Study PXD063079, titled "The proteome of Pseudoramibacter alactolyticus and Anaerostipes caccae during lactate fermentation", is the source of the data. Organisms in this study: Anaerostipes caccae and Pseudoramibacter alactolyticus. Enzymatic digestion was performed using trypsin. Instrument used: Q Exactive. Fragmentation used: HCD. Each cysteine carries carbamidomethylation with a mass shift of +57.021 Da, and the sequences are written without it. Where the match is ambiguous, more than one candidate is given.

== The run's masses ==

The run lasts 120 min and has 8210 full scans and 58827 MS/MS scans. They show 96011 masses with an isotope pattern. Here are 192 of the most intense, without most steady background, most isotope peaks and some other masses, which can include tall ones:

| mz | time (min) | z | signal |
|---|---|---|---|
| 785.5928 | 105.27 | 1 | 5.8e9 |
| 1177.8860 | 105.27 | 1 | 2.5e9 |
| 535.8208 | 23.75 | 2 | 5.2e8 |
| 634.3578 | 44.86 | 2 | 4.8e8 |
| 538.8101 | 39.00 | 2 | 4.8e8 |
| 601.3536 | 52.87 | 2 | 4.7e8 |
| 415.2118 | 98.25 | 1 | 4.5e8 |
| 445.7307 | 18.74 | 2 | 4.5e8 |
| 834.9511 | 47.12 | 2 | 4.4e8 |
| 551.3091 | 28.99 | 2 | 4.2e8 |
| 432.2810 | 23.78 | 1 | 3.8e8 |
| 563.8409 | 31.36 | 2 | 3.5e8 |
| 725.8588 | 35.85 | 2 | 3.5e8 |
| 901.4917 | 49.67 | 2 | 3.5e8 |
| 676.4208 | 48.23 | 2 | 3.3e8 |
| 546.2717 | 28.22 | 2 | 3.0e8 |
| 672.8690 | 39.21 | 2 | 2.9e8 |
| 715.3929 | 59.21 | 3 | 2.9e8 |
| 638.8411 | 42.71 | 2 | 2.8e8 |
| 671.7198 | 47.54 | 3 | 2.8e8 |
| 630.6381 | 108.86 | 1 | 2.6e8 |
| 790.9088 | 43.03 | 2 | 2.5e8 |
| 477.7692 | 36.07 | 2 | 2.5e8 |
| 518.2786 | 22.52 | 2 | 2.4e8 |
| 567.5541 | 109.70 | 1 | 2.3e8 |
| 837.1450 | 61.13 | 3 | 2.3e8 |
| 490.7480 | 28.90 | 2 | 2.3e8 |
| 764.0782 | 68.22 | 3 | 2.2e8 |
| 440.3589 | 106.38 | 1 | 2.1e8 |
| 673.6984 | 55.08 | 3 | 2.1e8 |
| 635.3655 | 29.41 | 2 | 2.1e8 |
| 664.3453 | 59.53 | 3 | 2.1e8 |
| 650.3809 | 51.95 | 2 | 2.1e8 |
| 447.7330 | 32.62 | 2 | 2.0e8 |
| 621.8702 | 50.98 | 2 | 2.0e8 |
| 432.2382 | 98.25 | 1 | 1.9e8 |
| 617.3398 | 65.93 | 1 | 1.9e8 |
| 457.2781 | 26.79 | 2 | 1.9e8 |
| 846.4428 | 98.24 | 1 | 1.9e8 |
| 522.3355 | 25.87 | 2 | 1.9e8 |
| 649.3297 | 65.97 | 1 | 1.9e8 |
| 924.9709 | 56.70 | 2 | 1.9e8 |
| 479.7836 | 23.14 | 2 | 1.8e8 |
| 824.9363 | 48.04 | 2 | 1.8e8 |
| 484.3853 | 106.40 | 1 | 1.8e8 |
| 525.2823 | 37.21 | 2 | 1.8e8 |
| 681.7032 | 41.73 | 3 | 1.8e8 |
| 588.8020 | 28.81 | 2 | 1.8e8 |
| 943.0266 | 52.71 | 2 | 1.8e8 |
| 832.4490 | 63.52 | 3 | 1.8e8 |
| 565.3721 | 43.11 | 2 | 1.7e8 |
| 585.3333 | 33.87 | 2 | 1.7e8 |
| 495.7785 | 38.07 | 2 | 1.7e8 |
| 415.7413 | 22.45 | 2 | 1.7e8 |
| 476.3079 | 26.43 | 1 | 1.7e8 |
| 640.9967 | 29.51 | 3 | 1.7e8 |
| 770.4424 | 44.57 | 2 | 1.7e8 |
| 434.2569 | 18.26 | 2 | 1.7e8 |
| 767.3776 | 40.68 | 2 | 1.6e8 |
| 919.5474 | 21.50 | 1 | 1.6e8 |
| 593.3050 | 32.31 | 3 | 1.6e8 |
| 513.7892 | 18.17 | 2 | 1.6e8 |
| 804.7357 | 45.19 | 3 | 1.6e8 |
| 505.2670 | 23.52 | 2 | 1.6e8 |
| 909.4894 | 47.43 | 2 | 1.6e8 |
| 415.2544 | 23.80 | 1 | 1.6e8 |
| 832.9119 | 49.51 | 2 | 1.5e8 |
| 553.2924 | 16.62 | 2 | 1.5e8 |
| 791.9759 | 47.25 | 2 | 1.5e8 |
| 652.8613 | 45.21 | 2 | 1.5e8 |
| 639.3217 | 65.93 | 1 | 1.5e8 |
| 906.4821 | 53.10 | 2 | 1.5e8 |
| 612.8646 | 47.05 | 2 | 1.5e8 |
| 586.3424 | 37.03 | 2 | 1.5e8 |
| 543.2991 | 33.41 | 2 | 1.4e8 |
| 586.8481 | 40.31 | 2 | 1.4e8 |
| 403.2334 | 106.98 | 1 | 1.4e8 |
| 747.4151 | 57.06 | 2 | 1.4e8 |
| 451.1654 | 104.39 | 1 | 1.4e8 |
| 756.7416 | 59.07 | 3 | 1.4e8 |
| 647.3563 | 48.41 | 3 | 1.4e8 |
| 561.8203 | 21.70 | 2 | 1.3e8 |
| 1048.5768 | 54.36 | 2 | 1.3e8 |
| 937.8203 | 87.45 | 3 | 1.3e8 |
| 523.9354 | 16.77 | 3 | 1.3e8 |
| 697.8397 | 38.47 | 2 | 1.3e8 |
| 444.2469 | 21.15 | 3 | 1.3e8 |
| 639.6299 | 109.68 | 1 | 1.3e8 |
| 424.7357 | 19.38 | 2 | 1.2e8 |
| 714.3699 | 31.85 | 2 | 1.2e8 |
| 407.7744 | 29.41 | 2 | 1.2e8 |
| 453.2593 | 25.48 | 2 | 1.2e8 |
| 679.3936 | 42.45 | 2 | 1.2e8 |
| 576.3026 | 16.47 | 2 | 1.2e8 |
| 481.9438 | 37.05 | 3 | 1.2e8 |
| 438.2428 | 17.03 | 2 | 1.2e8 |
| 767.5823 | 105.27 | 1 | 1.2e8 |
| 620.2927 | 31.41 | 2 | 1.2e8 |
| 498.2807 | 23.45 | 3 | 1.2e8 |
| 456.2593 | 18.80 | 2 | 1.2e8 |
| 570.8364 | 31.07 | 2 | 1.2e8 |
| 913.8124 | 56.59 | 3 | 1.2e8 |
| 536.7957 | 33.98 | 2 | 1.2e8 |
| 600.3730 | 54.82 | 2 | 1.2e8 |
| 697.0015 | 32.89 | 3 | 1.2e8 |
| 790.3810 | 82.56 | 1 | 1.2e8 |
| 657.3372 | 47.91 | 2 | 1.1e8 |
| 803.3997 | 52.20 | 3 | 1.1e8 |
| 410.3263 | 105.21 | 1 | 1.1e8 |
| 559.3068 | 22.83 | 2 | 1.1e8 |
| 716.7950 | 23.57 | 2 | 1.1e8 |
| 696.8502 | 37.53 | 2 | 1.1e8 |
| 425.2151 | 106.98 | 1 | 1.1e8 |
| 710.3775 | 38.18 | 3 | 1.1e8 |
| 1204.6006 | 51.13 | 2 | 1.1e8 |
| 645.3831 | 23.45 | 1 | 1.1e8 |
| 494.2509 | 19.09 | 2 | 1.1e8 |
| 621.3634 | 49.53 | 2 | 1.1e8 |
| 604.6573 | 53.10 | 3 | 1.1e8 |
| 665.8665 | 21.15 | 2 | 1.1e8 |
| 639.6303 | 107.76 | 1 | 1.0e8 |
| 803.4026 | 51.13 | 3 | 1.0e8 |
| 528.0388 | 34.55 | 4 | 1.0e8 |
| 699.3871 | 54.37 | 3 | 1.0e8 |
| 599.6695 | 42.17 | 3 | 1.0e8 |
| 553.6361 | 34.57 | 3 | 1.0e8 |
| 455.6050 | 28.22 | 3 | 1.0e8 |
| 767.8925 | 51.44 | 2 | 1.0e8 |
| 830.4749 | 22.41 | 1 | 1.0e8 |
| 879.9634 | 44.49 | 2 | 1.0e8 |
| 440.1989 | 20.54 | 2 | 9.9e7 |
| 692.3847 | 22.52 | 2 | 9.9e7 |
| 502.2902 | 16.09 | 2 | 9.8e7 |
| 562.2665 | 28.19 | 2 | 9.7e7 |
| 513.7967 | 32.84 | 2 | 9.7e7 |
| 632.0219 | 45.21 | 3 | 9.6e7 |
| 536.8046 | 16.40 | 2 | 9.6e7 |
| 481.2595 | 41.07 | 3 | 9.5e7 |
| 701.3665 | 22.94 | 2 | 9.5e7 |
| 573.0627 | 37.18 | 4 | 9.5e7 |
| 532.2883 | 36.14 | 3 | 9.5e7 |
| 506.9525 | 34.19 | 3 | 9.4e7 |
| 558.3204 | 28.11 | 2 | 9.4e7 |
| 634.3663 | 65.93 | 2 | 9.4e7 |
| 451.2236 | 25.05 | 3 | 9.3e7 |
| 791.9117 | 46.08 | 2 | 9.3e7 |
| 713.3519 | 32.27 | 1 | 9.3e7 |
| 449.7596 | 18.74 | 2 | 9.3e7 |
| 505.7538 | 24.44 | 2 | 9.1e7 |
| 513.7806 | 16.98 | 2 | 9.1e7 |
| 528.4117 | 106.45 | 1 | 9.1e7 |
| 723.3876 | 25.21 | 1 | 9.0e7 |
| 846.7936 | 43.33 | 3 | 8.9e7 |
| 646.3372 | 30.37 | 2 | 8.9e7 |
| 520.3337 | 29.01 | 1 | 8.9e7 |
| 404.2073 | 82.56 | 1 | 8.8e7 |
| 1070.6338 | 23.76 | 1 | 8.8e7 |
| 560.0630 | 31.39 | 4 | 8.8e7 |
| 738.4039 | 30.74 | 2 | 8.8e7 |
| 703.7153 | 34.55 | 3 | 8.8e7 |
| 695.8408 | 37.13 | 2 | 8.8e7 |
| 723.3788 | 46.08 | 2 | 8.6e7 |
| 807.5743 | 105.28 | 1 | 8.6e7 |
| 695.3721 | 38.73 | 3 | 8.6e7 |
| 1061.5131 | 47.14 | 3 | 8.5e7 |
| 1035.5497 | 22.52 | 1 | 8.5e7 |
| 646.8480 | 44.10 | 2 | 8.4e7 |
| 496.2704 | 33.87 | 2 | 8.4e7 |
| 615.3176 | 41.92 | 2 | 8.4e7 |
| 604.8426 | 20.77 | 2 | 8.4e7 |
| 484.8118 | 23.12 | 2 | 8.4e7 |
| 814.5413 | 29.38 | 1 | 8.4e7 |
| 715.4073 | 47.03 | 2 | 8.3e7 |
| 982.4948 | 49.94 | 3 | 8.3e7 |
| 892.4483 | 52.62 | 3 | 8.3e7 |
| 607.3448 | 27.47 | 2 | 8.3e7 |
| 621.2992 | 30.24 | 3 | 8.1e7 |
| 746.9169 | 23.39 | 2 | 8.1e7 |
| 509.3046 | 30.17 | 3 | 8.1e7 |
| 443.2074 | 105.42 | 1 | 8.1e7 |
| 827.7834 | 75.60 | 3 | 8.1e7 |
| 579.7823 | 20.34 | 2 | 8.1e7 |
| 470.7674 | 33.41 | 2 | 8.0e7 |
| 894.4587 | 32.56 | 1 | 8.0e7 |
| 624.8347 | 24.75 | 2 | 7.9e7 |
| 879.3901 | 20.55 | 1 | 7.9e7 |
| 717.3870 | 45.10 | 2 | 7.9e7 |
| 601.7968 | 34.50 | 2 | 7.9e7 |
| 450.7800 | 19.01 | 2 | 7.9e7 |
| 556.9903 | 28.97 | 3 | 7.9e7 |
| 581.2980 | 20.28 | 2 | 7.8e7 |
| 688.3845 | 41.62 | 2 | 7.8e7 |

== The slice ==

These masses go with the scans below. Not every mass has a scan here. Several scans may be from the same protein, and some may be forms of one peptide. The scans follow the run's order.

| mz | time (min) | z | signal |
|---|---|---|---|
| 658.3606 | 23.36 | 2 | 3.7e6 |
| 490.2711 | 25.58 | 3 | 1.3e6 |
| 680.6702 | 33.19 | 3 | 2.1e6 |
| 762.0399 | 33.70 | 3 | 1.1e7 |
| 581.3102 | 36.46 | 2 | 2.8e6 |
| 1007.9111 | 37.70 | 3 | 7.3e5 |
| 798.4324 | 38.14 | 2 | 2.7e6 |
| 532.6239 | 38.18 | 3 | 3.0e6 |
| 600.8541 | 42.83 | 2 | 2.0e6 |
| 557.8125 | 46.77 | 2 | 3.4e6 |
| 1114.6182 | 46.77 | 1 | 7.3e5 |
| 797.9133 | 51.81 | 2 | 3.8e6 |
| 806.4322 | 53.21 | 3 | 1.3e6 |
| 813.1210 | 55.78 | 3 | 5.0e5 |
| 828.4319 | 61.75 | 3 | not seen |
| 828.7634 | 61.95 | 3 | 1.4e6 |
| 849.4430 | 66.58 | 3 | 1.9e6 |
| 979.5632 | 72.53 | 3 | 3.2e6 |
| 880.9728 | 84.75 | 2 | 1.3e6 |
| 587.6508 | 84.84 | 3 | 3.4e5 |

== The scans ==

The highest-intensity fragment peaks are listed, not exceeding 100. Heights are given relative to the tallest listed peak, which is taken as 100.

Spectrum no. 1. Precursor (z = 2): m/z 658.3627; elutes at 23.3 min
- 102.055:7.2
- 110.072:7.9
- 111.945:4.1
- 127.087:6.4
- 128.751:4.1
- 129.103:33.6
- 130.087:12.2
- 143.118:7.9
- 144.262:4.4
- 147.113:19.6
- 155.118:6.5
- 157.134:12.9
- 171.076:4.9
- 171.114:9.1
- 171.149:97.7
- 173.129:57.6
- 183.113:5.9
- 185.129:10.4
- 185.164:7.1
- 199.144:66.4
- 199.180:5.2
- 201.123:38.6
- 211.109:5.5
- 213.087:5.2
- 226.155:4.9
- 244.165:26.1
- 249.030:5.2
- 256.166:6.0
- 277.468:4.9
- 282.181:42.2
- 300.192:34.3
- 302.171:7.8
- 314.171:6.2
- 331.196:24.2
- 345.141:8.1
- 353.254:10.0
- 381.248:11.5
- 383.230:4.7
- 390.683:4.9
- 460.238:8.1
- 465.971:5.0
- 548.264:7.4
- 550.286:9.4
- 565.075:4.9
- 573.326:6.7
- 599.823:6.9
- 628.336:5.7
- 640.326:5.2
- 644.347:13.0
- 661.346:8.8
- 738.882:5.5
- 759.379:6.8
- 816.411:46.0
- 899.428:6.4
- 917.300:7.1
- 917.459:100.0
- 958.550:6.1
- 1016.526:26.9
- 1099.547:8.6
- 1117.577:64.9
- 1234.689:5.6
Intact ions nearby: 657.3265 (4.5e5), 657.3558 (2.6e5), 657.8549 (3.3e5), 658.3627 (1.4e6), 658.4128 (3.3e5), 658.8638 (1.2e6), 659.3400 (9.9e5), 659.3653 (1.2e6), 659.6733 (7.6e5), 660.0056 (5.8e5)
Best hit: VVTVTGDAIESPK
Certainty: 99%
Source protein: Ion-translocating oxidoreductase complex subunit C (rnfC, B0MDN1, Anaerostipes caccae)
Peak labels: 147.113 y1, 244.165 y2, 331.196 y3, 460.238 y4, 573.326 y5, 816.411 y8, 917.459 y9, 1016.526 y10, 1117.577 y11, 199.144 b2, 300.192 b3, 129.103 y1-H2O, 130.087 y1-NH3, 226.155 y2-H2O, 314.171 y3-NH3, 550.286 y11-H2O 2+, 599.823 y12-H2O 2+, 282.181 b3-H2O, 381.248 b4-H2O, 171.149 a2, 157.134 internal-AI-CO, 173.129 internal-VT-CO, 183.113 internal-VT-H2O, 185.129 internal-AI, 201.123 internal-VT, 302.171 internal-TVT, 345.141 internal-TGDA, 102.055 imm(E)

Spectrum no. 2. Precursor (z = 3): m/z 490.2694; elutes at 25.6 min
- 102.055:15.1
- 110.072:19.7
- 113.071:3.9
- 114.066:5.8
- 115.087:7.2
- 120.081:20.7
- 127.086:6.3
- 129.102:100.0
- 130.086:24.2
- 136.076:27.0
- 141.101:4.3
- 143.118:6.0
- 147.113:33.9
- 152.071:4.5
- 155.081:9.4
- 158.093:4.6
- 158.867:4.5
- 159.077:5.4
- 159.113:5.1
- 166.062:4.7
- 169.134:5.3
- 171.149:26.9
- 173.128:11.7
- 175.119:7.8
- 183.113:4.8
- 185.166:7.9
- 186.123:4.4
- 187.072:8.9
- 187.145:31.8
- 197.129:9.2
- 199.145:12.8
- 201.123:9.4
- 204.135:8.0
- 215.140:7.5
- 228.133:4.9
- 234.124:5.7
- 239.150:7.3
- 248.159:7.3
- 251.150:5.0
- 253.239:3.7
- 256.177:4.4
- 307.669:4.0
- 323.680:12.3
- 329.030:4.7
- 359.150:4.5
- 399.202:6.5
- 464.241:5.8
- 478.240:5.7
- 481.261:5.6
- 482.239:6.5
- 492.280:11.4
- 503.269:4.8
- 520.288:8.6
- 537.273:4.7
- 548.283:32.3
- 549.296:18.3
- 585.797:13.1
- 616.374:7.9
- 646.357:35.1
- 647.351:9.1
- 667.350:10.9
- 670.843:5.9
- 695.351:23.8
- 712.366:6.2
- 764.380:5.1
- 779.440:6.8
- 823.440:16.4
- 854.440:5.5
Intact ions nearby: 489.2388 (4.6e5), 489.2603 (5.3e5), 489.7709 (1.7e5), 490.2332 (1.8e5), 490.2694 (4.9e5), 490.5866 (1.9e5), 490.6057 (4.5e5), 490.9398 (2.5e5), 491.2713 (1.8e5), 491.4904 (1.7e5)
Best hit: VRYEFKPGPFTK
Certainty: 99%
Source protein: ATPase family associated with various cellular activities (AAA) (ANACAC_00766, B0MB40, Anaerostipes caccae)
Peak labels: 147.113 y1, 248.159 y2, 492.280 y4, 549.296 y5, 646.357 y6, 323.680 y6 2+, 256.177 b2, 548.283 b4, 695.351 b5, 823.440 b6, 129.102 y1-H2O, 130.086 y1-NH3, 239.150 b2-NH3, 520.288 a4, 399.202 internal-PGPF, 102.055 imm(E), 120.081 imm(F), 136.076 imm(Y)

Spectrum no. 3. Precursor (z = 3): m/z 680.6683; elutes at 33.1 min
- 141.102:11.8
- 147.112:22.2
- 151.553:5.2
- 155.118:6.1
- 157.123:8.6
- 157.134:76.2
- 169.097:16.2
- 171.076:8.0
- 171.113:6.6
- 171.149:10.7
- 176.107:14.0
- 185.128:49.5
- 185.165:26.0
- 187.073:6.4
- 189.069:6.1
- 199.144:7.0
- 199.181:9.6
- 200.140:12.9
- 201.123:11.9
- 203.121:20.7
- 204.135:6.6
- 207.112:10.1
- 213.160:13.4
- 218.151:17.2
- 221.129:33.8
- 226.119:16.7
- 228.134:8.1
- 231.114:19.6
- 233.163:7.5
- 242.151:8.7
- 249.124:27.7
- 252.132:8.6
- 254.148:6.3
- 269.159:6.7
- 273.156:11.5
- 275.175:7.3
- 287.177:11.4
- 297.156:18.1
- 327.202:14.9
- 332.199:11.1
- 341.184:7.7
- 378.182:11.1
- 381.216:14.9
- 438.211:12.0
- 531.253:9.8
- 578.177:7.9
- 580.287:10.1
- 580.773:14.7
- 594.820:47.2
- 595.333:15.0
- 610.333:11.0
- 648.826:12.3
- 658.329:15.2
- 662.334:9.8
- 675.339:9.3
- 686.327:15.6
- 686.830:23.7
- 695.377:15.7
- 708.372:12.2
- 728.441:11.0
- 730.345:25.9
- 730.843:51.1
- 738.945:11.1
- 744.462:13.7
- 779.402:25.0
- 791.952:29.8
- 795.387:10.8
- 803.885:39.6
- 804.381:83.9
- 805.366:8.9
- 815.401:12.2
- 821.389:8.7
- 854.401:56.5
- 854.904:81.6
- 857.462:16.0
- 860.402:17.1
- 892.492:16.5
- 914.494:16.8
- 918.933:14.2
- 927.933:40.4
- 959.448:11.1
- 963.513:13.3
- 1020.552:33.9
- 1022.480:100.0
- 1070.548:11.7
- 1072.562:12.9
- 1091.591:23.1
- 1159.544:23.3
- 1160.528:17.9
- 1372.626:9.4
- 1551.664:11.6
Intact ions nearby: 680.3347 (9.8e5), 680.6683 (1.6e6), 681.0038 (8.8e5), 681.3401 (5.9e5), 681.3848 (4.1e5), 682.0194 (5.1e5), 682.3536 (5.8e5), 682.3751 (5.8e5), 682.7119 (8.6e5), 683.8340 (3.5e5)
Best hit: ALFTFSGGVHPDDGKEYAK as its M+1 isotope
Certainty: 99%
Source protein: Ion-translocating oxidoreductase complex subunit C (rnfC, B0MDN1, Anaerostipes caccae)
Peak labels: 147.112 y1, 218.151 y2, 381.216 y3, 695.377 y6, 1022.480 y9, 1159.544 y10, 658.329 y12 2+, 1372.626 y13, 686.830 y13 2+, 730.345 y14 2+, 803.885 y15 2+, 854.401 y16 2+, 927.933 y17 2+, 185.128 b2, 332.199 b3, 200.140 y2-H2O, 201.123 y2-NH3, 918.933 y17-H2O 2+, 821.389 b16-NH3 2+, 157.134 a2, 730.843 y14 2+ 13C, 804.381 y15 2+ 13C, 854.904 y16 2+ 13C

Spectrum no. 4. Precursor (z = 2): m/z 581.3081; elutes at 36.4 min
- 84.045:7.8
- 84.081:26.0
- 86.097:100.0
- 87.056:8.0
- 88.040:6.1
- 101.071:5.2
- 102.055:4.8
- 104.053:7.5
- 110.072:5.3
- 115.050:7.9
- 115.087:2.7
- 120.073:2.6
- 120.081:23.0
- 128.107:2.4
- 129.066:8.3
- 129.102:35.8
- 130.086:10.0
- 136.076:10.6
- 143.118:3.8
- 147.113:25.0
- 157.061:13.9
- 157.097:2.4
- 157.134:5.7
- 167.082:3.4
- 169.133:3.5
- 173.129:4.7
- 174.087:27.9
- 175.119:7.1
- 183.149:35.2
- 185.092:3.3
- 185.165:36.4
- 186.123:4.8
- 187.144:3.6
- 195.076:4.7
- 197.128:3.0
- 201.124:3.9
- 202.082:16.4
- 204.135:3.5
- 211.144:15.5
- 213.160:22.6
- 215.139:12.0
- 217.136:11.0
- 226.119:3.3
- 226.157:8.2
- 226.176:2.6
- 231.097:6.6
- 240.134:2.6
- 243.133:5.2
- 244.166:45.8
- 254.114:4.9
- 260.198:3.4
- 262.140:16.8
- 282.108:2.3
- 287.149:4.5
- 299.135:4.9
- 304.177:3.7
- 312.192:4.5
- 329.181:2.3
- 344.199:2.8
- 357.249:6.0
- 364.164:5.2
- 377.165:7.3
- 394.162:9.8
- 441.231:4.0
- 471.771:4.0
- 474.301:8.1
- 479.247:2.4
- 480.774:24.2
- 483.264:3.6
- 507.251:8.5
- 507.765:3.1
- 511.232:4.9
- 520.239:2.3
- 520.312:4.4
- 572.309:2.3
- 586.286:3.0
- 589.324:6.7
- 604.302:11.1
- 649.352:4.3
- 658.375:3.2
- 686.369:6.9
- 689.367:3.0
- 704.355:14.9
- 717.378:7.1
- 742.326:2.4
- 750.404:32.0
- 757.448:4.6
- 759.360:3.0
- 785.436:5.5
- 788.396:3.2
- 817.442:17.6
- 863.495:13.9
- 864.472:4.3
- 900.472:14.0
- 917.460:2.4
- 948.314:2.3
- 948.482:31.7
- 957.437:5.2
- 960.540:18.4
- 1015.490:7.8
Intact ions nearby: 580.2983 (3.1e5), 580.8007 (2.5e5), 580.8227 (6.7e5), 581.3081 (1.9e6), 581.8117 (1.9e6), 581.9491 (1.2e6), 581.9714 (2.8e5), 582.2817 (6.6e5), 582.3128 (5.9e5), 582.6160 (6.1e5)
Best hit: NSPITEYLPK
Certainty: 90%
Source protein: Ion-translocating oxidoreductase complex subunit C (rnfC, B0MDN1, Anaerostipes caccae)
Peak labels: 147.113 y1, 244.166 y2, 357.249 y3, 520.312 y4, 649.352 y5, 750.404 y6, 863.495 y7, 960.540 y8, 480.774 y8 2+, 202.082 b2, 299.135 b3, 129.102 y1-H2O, 130.086 y1-NH3, 226.157 y2-H2O, 471.771 y8-H2O 2+, 282.108 b3-NH3, 87.056 a1, 174.087 a2, 572.309 prec-H2O 2+, 312.192 internal-PIT, 394.162 internal-TEY, 441.231 internal-PITE, 604.302 internal-PITEY, 717.378 internal-PITEYL, 84.045 imm(E-H2O), 84.081 imm(K-NH3), 86.097 imm(L/I), 102.055 imm(E), 136.076 imm(Y)

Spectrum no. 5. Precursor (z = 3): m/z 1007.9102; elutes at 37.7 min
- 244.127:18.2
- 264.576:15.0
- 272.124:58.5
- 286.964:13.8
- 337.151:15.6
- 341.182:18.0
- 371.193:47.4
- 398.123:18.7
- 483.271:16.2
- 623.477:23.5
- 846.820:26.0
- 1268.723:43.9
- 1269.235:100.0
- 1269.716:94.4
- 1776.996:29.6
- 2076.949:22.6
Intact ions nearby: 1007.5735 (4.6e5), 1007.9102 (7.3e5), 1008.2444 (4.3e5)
Best hit: GDVVLPVGQHIGAPAKPIVQKGDQVLAGQK as its M+2 isotope
Certainty: 60%
Source protein: Ion-translocating oxidoreductase complex subunit C (rnfC, B0MDN1, Anaerostipes caccae), if the peptide is right
Peak labels: 1268.723 y25 2+, 272.124 b3, 371.193 b4, 244.127 a3, 1269.235 y25 2+ 13C

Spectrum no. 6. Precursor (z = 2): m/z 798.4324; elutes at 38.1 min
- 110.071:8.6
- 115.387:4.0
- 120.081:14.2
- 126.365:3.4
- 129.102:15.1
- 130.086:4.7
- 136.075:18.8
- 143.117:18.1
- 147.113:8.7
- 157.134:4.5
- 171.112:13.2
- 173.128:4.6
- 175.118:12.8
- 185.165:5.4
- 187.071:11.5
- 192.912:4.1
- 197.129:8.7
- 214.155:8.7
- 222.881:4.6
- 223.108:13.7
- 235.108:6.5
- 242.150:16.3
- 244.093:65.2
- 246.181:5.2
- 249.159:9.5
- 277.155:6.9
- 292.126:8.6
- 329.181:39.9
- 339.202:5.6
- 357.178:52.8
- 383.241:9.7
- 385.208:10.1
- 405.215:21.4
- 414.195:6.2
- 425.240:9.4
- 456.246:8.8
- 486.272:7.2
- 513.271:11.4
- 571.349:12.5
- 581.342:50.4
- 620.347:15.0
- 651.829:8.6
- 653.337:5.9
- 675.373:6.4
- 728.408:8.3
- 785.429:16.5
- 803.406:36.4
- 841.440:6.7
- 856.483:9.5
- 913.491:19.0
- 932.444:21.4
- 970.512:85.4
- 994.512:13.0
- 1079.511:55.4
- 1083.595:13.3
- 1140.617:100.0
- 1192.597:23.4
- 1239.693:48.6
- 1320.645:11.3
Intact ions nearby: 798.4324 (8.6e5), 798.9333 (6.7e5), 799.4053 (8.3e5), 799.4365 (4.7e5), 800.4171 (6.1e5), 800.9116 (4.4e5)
Best hit: DAGIVGLGGAGFPTHVK
Certainty: 99%
Source protein: Ion-translocating oxidoreductase complex subunit C (rnfC, B0MDN1, Anaerostipes caccae)
Peak labels: 147.113 y1, 246.181 y2, 383.241 y3, 581.342 y5, 728.408 y6, 785.429 y7, 913.491 y9, 970.512 y10, 1083.595 y11, 1140.617 y12, 1239.693 y13, 620.347 y13 2+, 187.071 b2, 244.093 b3, 357.178 b4, 456.246 b5, 513.271 b6, 129.102 y1-H2O, 130.086 y1-NH3, 329.181 a4, 143.117 internal-GI-CO, 171.112 internal-GI, 242.150 internal-AGI, 110.071 imm(H), 120.081 imm(F)

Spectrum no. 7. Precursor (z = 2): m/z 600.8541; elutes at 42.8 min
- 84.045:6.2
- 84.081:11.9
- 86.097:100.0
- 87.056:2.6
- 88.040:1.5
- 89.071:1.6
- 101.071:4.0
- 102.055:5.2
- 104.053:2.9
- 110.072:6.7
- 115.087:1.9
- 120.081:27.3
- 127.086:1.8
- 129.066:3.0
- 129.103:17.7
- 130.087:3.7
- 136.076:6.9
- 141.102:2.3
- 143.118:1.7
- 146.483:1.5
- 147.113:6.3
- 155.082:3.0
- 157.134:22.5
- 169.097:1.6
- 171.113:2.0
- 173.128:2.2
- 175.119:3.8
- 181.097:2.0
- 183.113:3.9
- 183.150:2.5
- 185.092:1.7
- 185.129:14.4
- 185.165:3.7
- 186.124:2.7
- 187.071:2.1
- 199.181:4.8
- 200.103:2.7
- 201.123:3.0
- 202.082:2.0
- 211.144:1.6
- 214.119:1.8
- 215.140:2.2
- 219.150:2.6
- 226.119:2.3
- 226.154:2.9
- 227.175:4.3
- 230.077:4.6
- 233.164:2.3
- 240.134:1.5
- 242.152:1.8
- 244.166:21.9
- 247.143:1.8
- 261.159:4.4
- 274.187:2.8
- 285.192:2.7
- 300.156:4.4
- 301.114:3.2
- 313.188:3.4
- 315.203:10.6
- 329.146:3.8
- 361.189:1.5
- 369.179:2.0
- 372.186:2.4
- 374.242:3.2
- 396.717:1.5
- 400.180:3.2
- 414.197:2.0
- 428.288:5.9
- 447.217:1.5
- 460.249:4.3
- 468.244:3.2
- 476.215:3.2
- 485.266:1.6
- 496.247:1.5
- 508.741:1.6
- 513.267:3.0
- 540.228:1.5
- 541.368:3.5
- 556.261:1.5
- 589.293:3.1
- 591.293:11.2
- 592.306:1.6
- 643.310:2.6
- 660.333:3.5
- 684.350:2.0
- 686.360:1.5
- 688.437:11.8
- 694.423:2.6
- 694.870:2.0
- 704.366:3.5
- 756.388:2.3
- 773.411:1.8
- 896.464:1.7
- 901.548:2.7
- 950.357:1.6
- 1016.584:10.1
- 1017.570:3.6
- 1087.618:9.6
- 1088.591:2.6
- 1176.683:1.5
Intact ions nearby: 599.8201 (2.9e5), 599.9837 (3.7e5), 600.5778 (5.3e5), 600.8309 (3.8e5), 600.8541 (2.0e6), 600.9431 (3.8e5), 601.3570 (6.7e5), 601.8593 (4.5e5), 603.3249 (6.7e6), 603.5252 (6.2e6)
Best hit: IADNVFILAPK
Certainty: 99%
Source protein: Cell division protein SepF (sepF, E6MEK0, Pseudoramibacter alactolyticus)
Peak labels: 147.113 y1, 244.166 y2, 315.203 y3, 428.288 y4, 541.368 y5, 688.437 y6, 901.548 y8, 1016.584 y9, 1087.618 y10, 185.129 b2, 300.156 b3, 414.197 b4, 513.267 b5, 660.333 b6, 773.411 b7, 129.103 y1-H2O, 130.087 y1-NH3, 226.154 y2-H2O, 496.247 b5-NH3, 643.310 b6-NH3, 756.388 b7-NH3, 157.134 a2, 141.102 internal-AP-CO, 169.097 internal-AP, 186.124 internal-NV-CO, 187.071 internal-AD, 199.181 internal-IL-CO, 202.082 internal-DN-CO, 214.119 internal-NV, 219.150 internal-VF-CO, 227.175 internal-IL, 230.077 internal-DN, 233.164 internal-FI-CO, 247.143 internal-VF, 261.159 internal-FI, 301.114 internal-ADN, 329.146 internal-DNV, 361.189 internal-NVF, 374.242 internal-FIL, 400.180 internal-ADNV, 476.215 internal-DNVF, 84.081 imm(K-NH3), 86.097 imm(L/I), 87.056 imm(N), 88.040 imm(D), 120.081 imm(F)

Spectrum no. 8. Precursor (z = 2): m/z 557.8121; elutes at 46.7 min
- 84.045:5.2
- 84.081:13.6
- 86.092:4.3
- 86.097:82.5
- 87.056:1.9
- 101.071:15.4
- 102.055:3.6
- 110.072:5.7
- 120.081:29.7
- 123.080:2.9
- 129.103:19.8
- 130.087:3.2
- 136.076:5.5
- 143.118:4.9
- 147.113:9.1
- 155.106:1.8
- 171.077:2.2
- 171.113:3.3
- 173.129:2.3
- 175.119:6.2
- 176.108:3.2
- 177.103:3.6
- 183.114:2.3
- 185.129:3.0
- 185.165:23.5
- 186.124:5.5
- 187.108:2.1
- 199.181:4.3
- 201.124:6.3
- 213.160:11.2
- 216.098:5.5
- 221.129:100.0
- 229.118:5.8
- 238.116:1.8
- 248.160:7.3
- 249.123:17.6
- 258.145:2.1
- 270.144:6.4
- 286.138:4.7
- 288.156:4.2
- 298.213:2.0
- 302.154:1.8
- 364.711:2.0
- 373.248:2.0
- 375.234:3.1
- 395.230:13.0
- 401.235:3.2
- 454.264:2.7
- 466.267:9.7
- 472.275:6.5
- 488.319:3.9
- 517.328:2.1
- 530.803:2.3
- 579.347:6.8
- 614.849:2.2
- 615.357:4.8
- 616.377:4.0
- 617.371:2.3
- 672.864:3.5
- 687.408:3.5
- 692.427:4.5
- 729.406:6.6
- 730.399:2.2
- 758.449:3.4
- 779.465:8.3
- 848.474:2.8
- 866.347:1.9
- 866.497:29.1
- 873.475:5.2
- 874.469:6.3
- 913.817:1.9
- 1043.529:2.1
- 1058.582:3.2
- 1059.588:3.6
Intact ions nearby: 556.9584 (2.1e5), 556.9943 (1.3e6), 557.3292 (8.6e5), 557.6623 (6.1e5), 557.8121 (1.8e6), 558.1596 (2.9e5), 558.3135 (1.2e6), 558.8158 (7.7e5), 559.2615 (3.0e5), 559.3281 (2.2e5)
Best hit: TFSSLLAFTK
Certainty: 99%
Source protein: Ion-translocating oxidoreductase complex subunit C (rnfC, B0MDN1, Anaerostipes caccae)
Peak labels: 147.113 y1, 248.160 y2, 395.230 y3, 466.267 y4, 579.347 y5, 692.427 y6, 779.465 y7, 866.497 y8, 249.123 b2, 129.103 y1-H2O, 130.087 y1-NH3, 848.474 y8-H2O, 221.129 a2, 173.129 internal-SL-CO, 183.114 internal-SL-H2O, 185.129 internal-LA, 201.124 internal-SL, 270.144 internal-SSL-H2O, 288.156 internal-SSL, 298.213 internal-LLA, 84.081 imm(K-NH3), 86.097 imm(L/I), 120.081 imm(F)

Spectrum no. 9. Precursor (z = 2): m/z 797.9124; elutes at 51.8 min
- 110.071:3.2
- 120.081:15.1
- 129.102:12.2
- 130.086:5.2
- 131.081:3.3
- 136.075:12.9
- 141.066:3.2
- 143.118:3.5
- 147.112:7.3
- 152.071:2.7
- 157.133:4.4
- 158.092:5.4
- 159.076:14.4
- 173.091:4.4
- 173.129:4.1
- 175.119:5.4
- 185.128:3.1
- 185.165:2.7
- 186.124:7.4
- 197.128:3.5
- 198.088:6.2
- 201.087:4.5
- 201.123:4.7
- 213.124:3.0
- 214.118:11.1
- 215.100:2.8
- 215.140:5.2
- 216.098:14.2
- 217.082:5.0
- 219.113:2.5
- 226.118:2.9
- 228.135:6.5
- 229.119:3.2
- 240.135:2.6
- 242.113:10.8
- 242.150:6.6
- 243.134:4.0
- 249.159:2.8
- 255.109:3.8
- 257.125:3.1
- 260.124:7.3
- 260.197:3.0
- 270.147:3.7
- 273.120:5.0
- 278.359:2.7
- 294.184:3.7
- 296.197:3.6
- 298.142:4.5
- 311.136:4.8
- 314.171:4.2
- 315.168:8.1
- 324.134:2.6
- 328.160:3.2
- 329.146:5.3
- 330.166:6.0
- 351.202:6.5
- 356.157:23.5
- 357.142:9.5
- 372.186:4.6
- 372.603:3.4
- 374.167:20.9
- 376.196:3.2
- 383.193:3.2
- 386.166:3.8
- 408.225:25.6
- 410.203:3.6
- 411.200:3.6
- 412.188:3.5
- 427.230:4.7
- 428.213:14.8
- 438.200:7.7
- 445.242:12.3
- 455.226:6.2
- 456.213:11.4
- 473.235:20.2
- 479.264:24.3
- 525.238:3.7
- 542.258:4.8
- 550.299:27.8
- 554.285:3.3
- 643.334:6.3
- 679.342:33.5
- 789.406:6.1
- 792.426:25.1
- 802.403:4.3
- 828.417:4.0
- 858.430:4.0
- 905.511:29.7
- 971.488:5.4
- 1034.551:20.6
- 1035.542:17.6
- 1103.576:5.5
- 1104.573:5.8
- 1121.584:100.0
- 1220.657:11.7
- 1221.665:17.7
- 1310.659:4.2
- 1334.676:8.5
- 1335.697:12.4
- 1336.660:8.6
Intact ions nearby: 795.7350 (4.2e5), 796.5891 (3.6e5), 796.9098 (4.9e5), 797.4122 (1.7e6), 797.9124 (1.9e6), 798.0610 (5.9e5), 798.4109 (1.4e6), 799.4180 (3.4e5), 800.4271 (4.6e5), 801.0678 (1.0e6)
Best hit: TGTNVSELIEAAGGFK as its M+1 isotope
Certainty: 99%
Source protein: Ion-translocating oxidoreductase complex subunit C (rnfC, B0MDN1, Anaerostipes caccae)
Peak labels: 147.112 y1, 294.184 y2, 351.202 y3, 408.225 y4, 479.264 y5, 550.299 y6, 679.342 y7, 792.426 y8, 905.511 y9, 1034.551 y10, 1121.584 y11, 1220.657 y12, 159.076 b2, 260.124 b3, 374.167 b4, 473.235 b5, 802.403 b8, 129.102 y1-H2O, 130.086 y1-NH3, 1103.576 y11-H2O, 1104.573 y11-NH3, 141.066 b2-H2O, 242.113 b3-H2O, 356.157 b4-H2O, 357.142 b4-NH3, 455.226 b5-H2O, 456.213 b5-NH3, 542.258 b6-H2O, 131.081 a2, 445.242 a5, 173.091 internal-EA-CO, 186.124 internal-NV-CO, 198.088 internal-TN-H2O, 201.087 internal-EA, 214.118 internal-NV, 215.140 internal-EL-CO, 216.098 internal-TN, 217.082 internal-SE, 243.134 internal-EL, 255.109 internal-GTN-H2O, 257.125 internal-AAGG, 273.120 internal-GTN, 314.171 internal-IEA, 315.168 internal-TNV, 329.146 internal-EAAG, 330.166 internal-SEL, 372.186 internal-GTNV, 120.081 imm(F), 1221.665 y12 13C

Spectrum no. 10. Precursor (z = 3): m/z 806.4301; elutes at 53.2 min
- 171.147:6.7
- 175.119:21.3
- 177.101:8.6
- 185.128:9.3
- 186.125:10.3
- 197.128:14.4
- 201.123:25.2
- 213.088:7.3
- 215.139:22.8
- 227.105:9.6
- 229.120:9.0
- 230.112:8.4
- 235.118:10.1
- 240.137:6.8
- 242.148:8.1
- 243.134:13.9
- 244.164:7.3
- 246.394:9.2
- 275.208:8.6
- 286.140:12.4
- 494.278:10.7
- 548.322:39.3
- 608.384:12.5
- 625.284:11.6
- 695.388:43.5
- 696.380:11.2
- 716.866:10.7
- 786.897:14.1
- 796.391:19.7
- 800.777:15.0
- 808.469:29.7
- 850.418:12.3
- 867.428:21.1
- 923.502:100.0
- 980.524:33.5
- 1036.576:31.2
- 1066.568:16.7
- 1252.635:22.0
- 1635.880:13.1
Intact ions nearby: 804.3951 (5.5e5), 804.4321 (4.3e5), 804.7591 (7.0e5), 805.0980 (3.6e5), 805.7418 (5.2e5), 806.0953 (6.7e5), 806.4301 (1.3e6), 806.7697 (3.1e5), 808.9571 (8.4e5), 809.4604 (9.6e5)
Best hit: TTNQTHIAITGNQIDIFPYLR as its M+1 isotope
Certainty: 99%
Source protein: ATPase family associated with various cellular activities (AAA) (ANACAC_00766, B0MB40, Anaerostipes caccae)
Peak labels: 175.119 y1, 548.322 y4, 695.388 y5, 808.469 y6, 923.502 y7, 1036.576 y8, 796.391 b7, 867.428 b8, 980.524 b9, 1252.635 b12, 850.418 b8-NH3, 185.128 internal-IA, 197.128 internal-IT-H2O, 201.123 internal-ID-CO, 215.139 internal-IT, 229.120 internal-ID, 230.112 internal-QT, 242.148 internal-QI

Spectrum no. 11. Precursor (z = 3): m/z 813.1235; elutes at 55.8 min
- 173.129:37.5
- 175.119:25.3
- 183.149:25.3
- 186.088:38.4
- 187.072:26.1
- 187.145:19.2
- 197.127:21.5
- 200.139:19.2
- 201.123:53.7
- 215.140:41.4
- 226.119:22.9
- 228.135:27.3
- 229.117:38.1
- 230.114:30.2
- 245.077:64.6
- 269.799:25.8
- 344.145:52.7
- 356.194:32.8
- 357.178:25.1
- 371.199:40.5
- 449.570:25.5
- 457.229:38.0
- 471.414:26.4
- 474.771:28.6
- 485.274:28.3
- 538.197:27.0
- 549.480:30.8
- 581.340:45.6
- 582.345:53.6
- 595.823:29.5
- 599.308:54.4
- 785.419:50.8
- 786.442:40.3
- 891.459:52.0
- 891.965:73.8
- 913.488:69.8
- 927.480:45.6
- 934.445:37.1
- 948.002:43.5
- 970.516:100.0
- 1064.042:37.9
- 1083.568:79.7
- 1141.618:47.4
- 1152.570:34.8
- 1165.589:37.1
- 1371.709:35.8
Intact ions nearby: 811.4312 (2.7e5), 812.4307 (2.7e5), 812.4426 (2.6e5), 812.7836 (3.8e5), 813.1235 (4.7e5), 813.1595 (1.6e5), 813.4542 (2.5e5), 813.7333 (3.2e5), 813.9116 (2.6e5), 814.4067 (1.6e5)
Best hit: DEVLAAIKDAGIVGLGGAGFPTHVK as its M+2 isotope
Certainty: 90%
Source protein: Ion-translocating oxidoreductase complex subunit C (rnfC, B0MDN1, Anaerostipes caccae)
Peak labels: 581.340 y5, 913.488 y9, 970.516 y10, 245.077 b2, 344.145 b3, 457.229 b4, 599.308 b6, 1083.568 b11, 356.194 y6-NH3 2+, 186.088 internal-GGA, 228.135 internal-GLG, 357.178 internal-DAGI, 582.345 y5 13C

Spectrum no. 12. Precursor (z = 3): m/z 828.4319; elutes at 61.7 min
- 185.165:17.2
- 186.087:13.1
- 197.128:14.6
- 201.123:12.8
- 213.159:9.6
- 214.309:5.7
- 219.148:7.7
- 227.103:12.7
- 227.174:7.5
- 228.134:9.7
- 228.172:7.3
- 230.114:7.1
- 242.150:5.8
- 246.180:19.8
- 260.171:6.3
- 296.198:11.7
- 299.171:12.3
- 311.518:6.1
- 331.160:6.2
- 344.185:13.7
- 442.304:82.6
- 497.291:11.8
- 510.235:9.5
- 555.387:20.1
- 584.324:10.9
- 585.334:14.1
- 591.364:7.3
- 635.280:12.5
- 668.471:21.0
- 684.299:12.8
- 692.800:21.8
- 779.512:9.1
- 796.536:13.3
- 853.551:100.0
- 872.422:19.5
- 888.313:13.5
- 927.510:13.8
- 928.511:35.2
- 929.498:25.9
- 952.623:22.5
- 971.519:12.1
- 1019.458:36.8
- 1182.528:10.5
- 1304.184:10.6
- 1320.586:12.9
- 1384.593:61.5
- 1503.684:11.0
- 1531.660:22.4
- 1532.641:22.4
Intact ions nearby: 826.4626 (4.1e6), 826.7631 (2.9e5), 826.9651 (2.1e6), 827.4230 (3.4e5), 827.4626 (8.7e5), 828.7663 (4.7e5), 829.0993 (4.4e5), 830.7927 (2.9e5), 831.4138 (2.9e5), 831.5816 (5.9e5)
Best hit: LVFHPDYM[Oxidation]YSDFVGQILPVVK
Certainty: 99%
Source protein: ATPase family associated with various cellular activities (AAA) (ANACAC_00766, B0MB40, Anaerostipes caccae)
Peak labels: 246.180 y2, 442.304 y4, 555.387 y5, 668.471 y6, 796.536 y7, 853.551 y8, 952.623 y9, 213.159 b2, 497.291 b4, 872.422 b7, 1019.458 b8, 510.235 b8 2+, 1182.528 b9, 635.280 b10 2+, 1384.593 b11, 692.800 b11 2+, 1531.660 b12, 228.172 y2-H2O, 779.512 y7-NH3, 1320.586 b11-CH4SO, 185.165 a2, 186.087 internal-GQ, 197.128 internal-PV, 227.174 internal-IL, 242.150 internal-QI, 296.198 internal-PVV, 299.171 internal-GQI

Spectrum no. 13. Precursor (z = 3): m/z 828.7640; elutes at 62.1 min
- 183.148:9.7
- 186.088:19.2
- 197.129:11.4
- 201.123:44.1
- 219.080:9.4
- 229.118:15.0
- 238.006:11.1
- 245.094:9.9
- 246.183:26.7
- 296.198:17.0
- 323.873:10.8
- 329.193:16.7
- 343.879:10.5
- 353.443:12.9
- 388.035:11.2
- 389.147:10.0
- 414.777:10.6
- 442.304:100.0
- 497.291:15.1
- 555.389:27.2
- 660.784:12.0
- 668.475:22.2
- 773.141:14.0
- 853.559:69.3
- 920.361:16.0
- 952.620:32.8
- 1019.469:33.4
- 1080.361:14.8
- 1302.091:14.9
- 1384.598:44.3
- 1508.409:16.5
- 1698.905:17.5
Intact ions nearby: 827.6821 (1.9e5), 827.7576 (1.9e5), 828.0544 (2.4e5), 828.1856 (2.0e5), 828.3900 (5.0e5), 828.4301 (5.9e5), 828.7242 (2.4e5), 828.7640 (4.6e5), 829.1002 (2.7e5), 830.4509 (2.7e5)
Best hit: LVFHPDYM[Oxidation]YSDFVGQILPVVK as its M+1 isotope
Certainty: 80%
Close rivals: LVFHP[Oxidation]DYMYSDFVGQILPVVK as its M+1 isotope (5%)
Too few site-determining ions to place the modification firmly.
Source protein: ATPase family associated with various cellular activities (AAA) (ANACAC_00766, B0MB40, Anaerostipes caccae)
Peak labels for the first candidate: 246.183 y2, 442.304 y4, 555.389 y5, 668.475 y6, 853.559 y8, 952.620 y9, 497.291 b4, 1019.469 b8, 1384.598 b11, 186.088 internal-GQ, 197.129 internal-PV, 296.198 internal-PVV

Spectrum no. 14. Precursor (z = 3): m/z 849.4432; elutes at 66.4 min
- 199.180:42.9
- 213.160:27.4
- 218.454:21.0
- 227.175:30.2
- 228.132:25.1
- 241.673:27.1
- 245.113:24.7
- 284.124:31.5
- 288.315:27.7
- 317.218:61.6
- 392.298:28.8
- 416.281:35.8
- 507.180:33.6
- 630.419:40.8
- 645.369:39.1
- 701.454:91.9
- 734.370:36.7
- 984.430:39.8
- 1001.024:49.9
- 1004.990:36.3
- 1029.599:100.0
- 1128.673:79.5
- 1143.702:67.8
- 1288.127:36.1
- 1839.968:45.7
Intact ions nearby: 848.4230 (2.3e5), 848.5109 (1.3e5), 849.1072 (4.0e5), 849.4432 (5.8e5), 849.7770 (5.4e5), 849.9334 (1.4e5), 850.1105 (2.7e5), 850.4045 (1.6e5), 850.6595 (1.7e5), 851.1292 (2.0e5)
Best hit: AINSSM[Oxidation]LPADAGCIVDNVATIVAVK as its M+1 isotope
Certainty: 80%
Close rivals: AINSSMLP[Oxidation]ADAGCIVDNVATIVAVK as its M+1 isotope (10%)
Too few site-determining ions to place the modification firmly.
Source protein: Ion-translocating oxidoreductase complex subunit C (rnfC, B0MDN1, Anaerostipes caccae)
Peak labels for the first candidate: 317.218 y3, 416.281 y4, 630.419 y6, 701.454 y7, 1029.599 y10, 1128.673 y11, 284.124 internal-PAD

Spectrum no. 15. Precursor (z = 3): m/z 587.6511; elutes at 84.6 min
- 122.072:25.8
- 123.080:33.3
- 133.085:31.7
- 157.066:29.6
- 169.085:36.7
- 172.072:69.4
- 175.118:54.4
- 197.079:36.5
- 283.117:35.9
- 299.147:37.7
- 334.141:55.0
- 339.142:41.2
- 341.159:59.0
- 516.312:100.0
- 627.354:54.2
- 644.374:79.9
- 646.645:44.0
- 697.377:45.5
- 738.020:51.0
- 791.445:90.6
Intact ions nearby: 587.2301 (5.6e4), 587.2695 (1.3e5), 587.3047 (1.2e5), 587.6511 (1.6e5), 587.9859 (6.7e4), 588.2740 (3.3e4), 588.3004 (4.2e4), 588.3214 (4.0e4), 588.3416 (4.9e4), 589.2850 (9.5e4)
Best hit: GNAPAIFGEIFQLLDR
Certainty: 90%
Source protein: ATPase family associated with various cellular activities (AAA) (ANACAC_00766, B0MB40, Anaerostipes caccae)
Peak labels: 175.118 y1, 516.312 y4, 644.374 y5, 791.445 y6, 172.072 b2, 627.354 y5-NH3, 334.141 internal-FGE

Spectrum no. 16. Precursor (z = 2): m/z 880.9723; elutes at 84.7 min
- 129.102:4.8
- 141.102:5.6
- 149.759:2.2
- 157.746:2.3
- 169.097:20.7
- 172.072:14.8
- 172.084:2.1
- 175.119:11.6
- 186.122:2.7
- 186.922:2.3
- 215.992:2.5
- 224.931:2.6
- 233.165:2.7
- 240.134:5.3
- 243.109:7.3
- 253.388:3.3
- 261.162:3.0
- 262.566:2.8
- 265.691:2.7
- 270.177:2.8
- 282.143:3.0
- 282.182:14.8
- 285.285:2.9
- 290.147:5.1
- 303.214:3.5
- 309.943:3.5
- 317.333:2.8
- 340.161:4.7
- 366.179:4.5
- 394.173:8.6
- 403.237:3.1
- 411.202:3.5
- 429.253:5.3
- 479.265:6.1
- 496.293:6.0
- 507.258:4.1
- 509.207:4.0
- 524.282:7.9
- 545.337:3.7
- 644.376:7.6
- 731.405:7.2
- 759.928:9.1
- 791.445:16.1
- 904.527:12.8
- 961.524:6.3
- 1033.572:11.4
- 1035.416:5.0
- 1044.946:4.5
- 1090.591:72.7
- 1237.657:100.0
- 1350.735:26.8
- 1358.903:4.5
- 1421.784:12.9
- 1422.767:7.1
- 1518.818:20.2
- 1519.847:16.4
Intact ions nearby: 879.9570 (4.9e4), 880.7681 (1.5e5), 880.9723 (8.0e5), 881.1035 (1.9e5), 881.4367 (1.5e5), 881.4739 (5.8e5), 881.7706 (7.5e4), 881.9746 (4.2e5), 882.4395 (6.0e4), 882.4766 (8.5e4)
The same neutral mass as scan 15, in a different charge state and at about the same time. Shared peaks include that scan's b2, y1, y5 and y6.
Best hit: GNAPAIFGEIFQLLDR
Certainty: 99%
Source protein: ATPase family associated with various cellular activities (AAA) (ANACAC_00766, B0MB40, Anaerostipes caccae)
Peak labels: 175.119 y1, 290.147 y2, 403.237 y3, 644.376 y5, 791.445 y6, 904.527 y7, 1033.572 y8, 1090.591 y9, 1237.657 y10, 1350.735 y11, 1421.784 y12, 1518.818 y13, 759.928 y13 2+, 172.072 b2, 243.109 b3, 340.161 b4, 411.202 b5, 524.282 b6, 394.173 b5-NH3, 507.258 b6-NH3, 496.293 a6, 141.102 internal-AP-CO, 169.097 internal-AP, 233.165 internal-IF-CO, 240.134 internal-APA, 261.162 internal-IF, 282.182 internal-PAI, 429.253 internal-PAIF

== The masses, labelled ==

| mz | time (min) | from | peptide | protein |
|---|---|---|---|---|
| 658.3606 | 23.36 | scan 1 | VVTVTGDAIESPK | rnfC |
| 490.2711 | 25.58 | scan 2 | VRYEFKPGPFTK | ATPase family associated with various cellular activities (AAA) (B0MB40) |
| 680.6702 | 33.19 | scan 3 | ALFTFSGGVHPDDGKEYAK as its M+1 isotope | rnfC |
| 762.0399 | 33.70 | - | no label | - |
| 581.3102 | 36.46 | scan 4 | NSPITEYLPK | rnfC |
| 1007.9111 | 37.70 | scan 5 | GDVVLPVGQHIGAPAKPIVQKGDQVLAGQK as its M+2 isotope (uncertain) | rnfC, if the peptide is right |
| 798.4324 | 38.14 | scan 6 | DAGIVGLGGAGFPTHVK | rnfC |
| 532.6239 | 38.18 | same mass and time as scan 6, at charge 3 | DAGIVGLGGAGFPTHVK | rnfC |
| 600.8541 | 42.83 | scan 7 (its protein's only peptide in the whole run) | IADNVFILAPK | sepF (rests on one peptide) |
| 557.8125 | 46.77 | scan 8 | TFSSLLAFTK | rnfC |
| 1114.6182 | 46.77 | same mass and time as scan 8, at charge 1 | TFSSLLAFTK | rnfC |
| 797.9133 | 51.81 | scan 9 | TGTNVSELIEAAGGFK as its M+1 isotope | rnfC |
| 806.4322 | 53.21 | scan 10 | TTNQTHIAITGNQIDIFPYLR as its M+1 isotope | ATPase family associated with various cellular activities (AAA) (B0MB40) |
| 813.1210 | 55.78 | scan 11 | DEVLAAIKDAGIVGLGGAGFPTHVK as its M+2 isotope | rnfC |
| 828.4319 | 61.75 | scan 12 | LVFHPDYM[Oxidation]YSDFVGQILPVVK | ATPase family associated with various cellular activities (AAA) (B0MB40) |
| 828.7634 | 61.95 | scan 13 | LVFHPDYM[Oxidation]YSDFVGQILPVVK as its M+1 isotope (site uncertain) | ATPase family associated with various cellular activities (AAA) (B0MB40) |
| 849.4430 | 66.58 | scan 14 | AINSSM[Oxidation]LPADAGCIVDNVATIVAVK as its M+1 isotope (site uncertain) | rnfC |
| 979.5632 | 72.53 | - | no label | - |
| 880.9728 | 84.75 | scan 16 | GNAPAIFGEIFQLLDR | ATPase family associated with various cellular activities (AAA) (B0MB40) |
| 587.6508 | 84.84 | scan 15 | GNAPAIFGEIFQLLDR | ATPase family associated with various cellular activities (AAA) (B0MB40) |

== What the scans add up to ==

- Scans 1, 3, 4, 6, 8, 9, 11 and 14: 8 peptides of Ion-translocating oxidoreductase complex subunit C (rnfC, B0MDN1, Anaerostipes caccae). These scans cover residues 2-30, 121-145, 248-272, 285-297, 303-318 and 345-354 of its 438 residues. Scan 5 may belong here too.
- Scans 2, 10, 12, 13, 15 and 16: 4 peptides of ATPase family associated with various cellular activities (AAA) (ANACAC_00766, B0MB40, Anaerostipes caccae). These scans cover residues 45-65, 258-278, 287-298 and 321-336 of its 557 residues.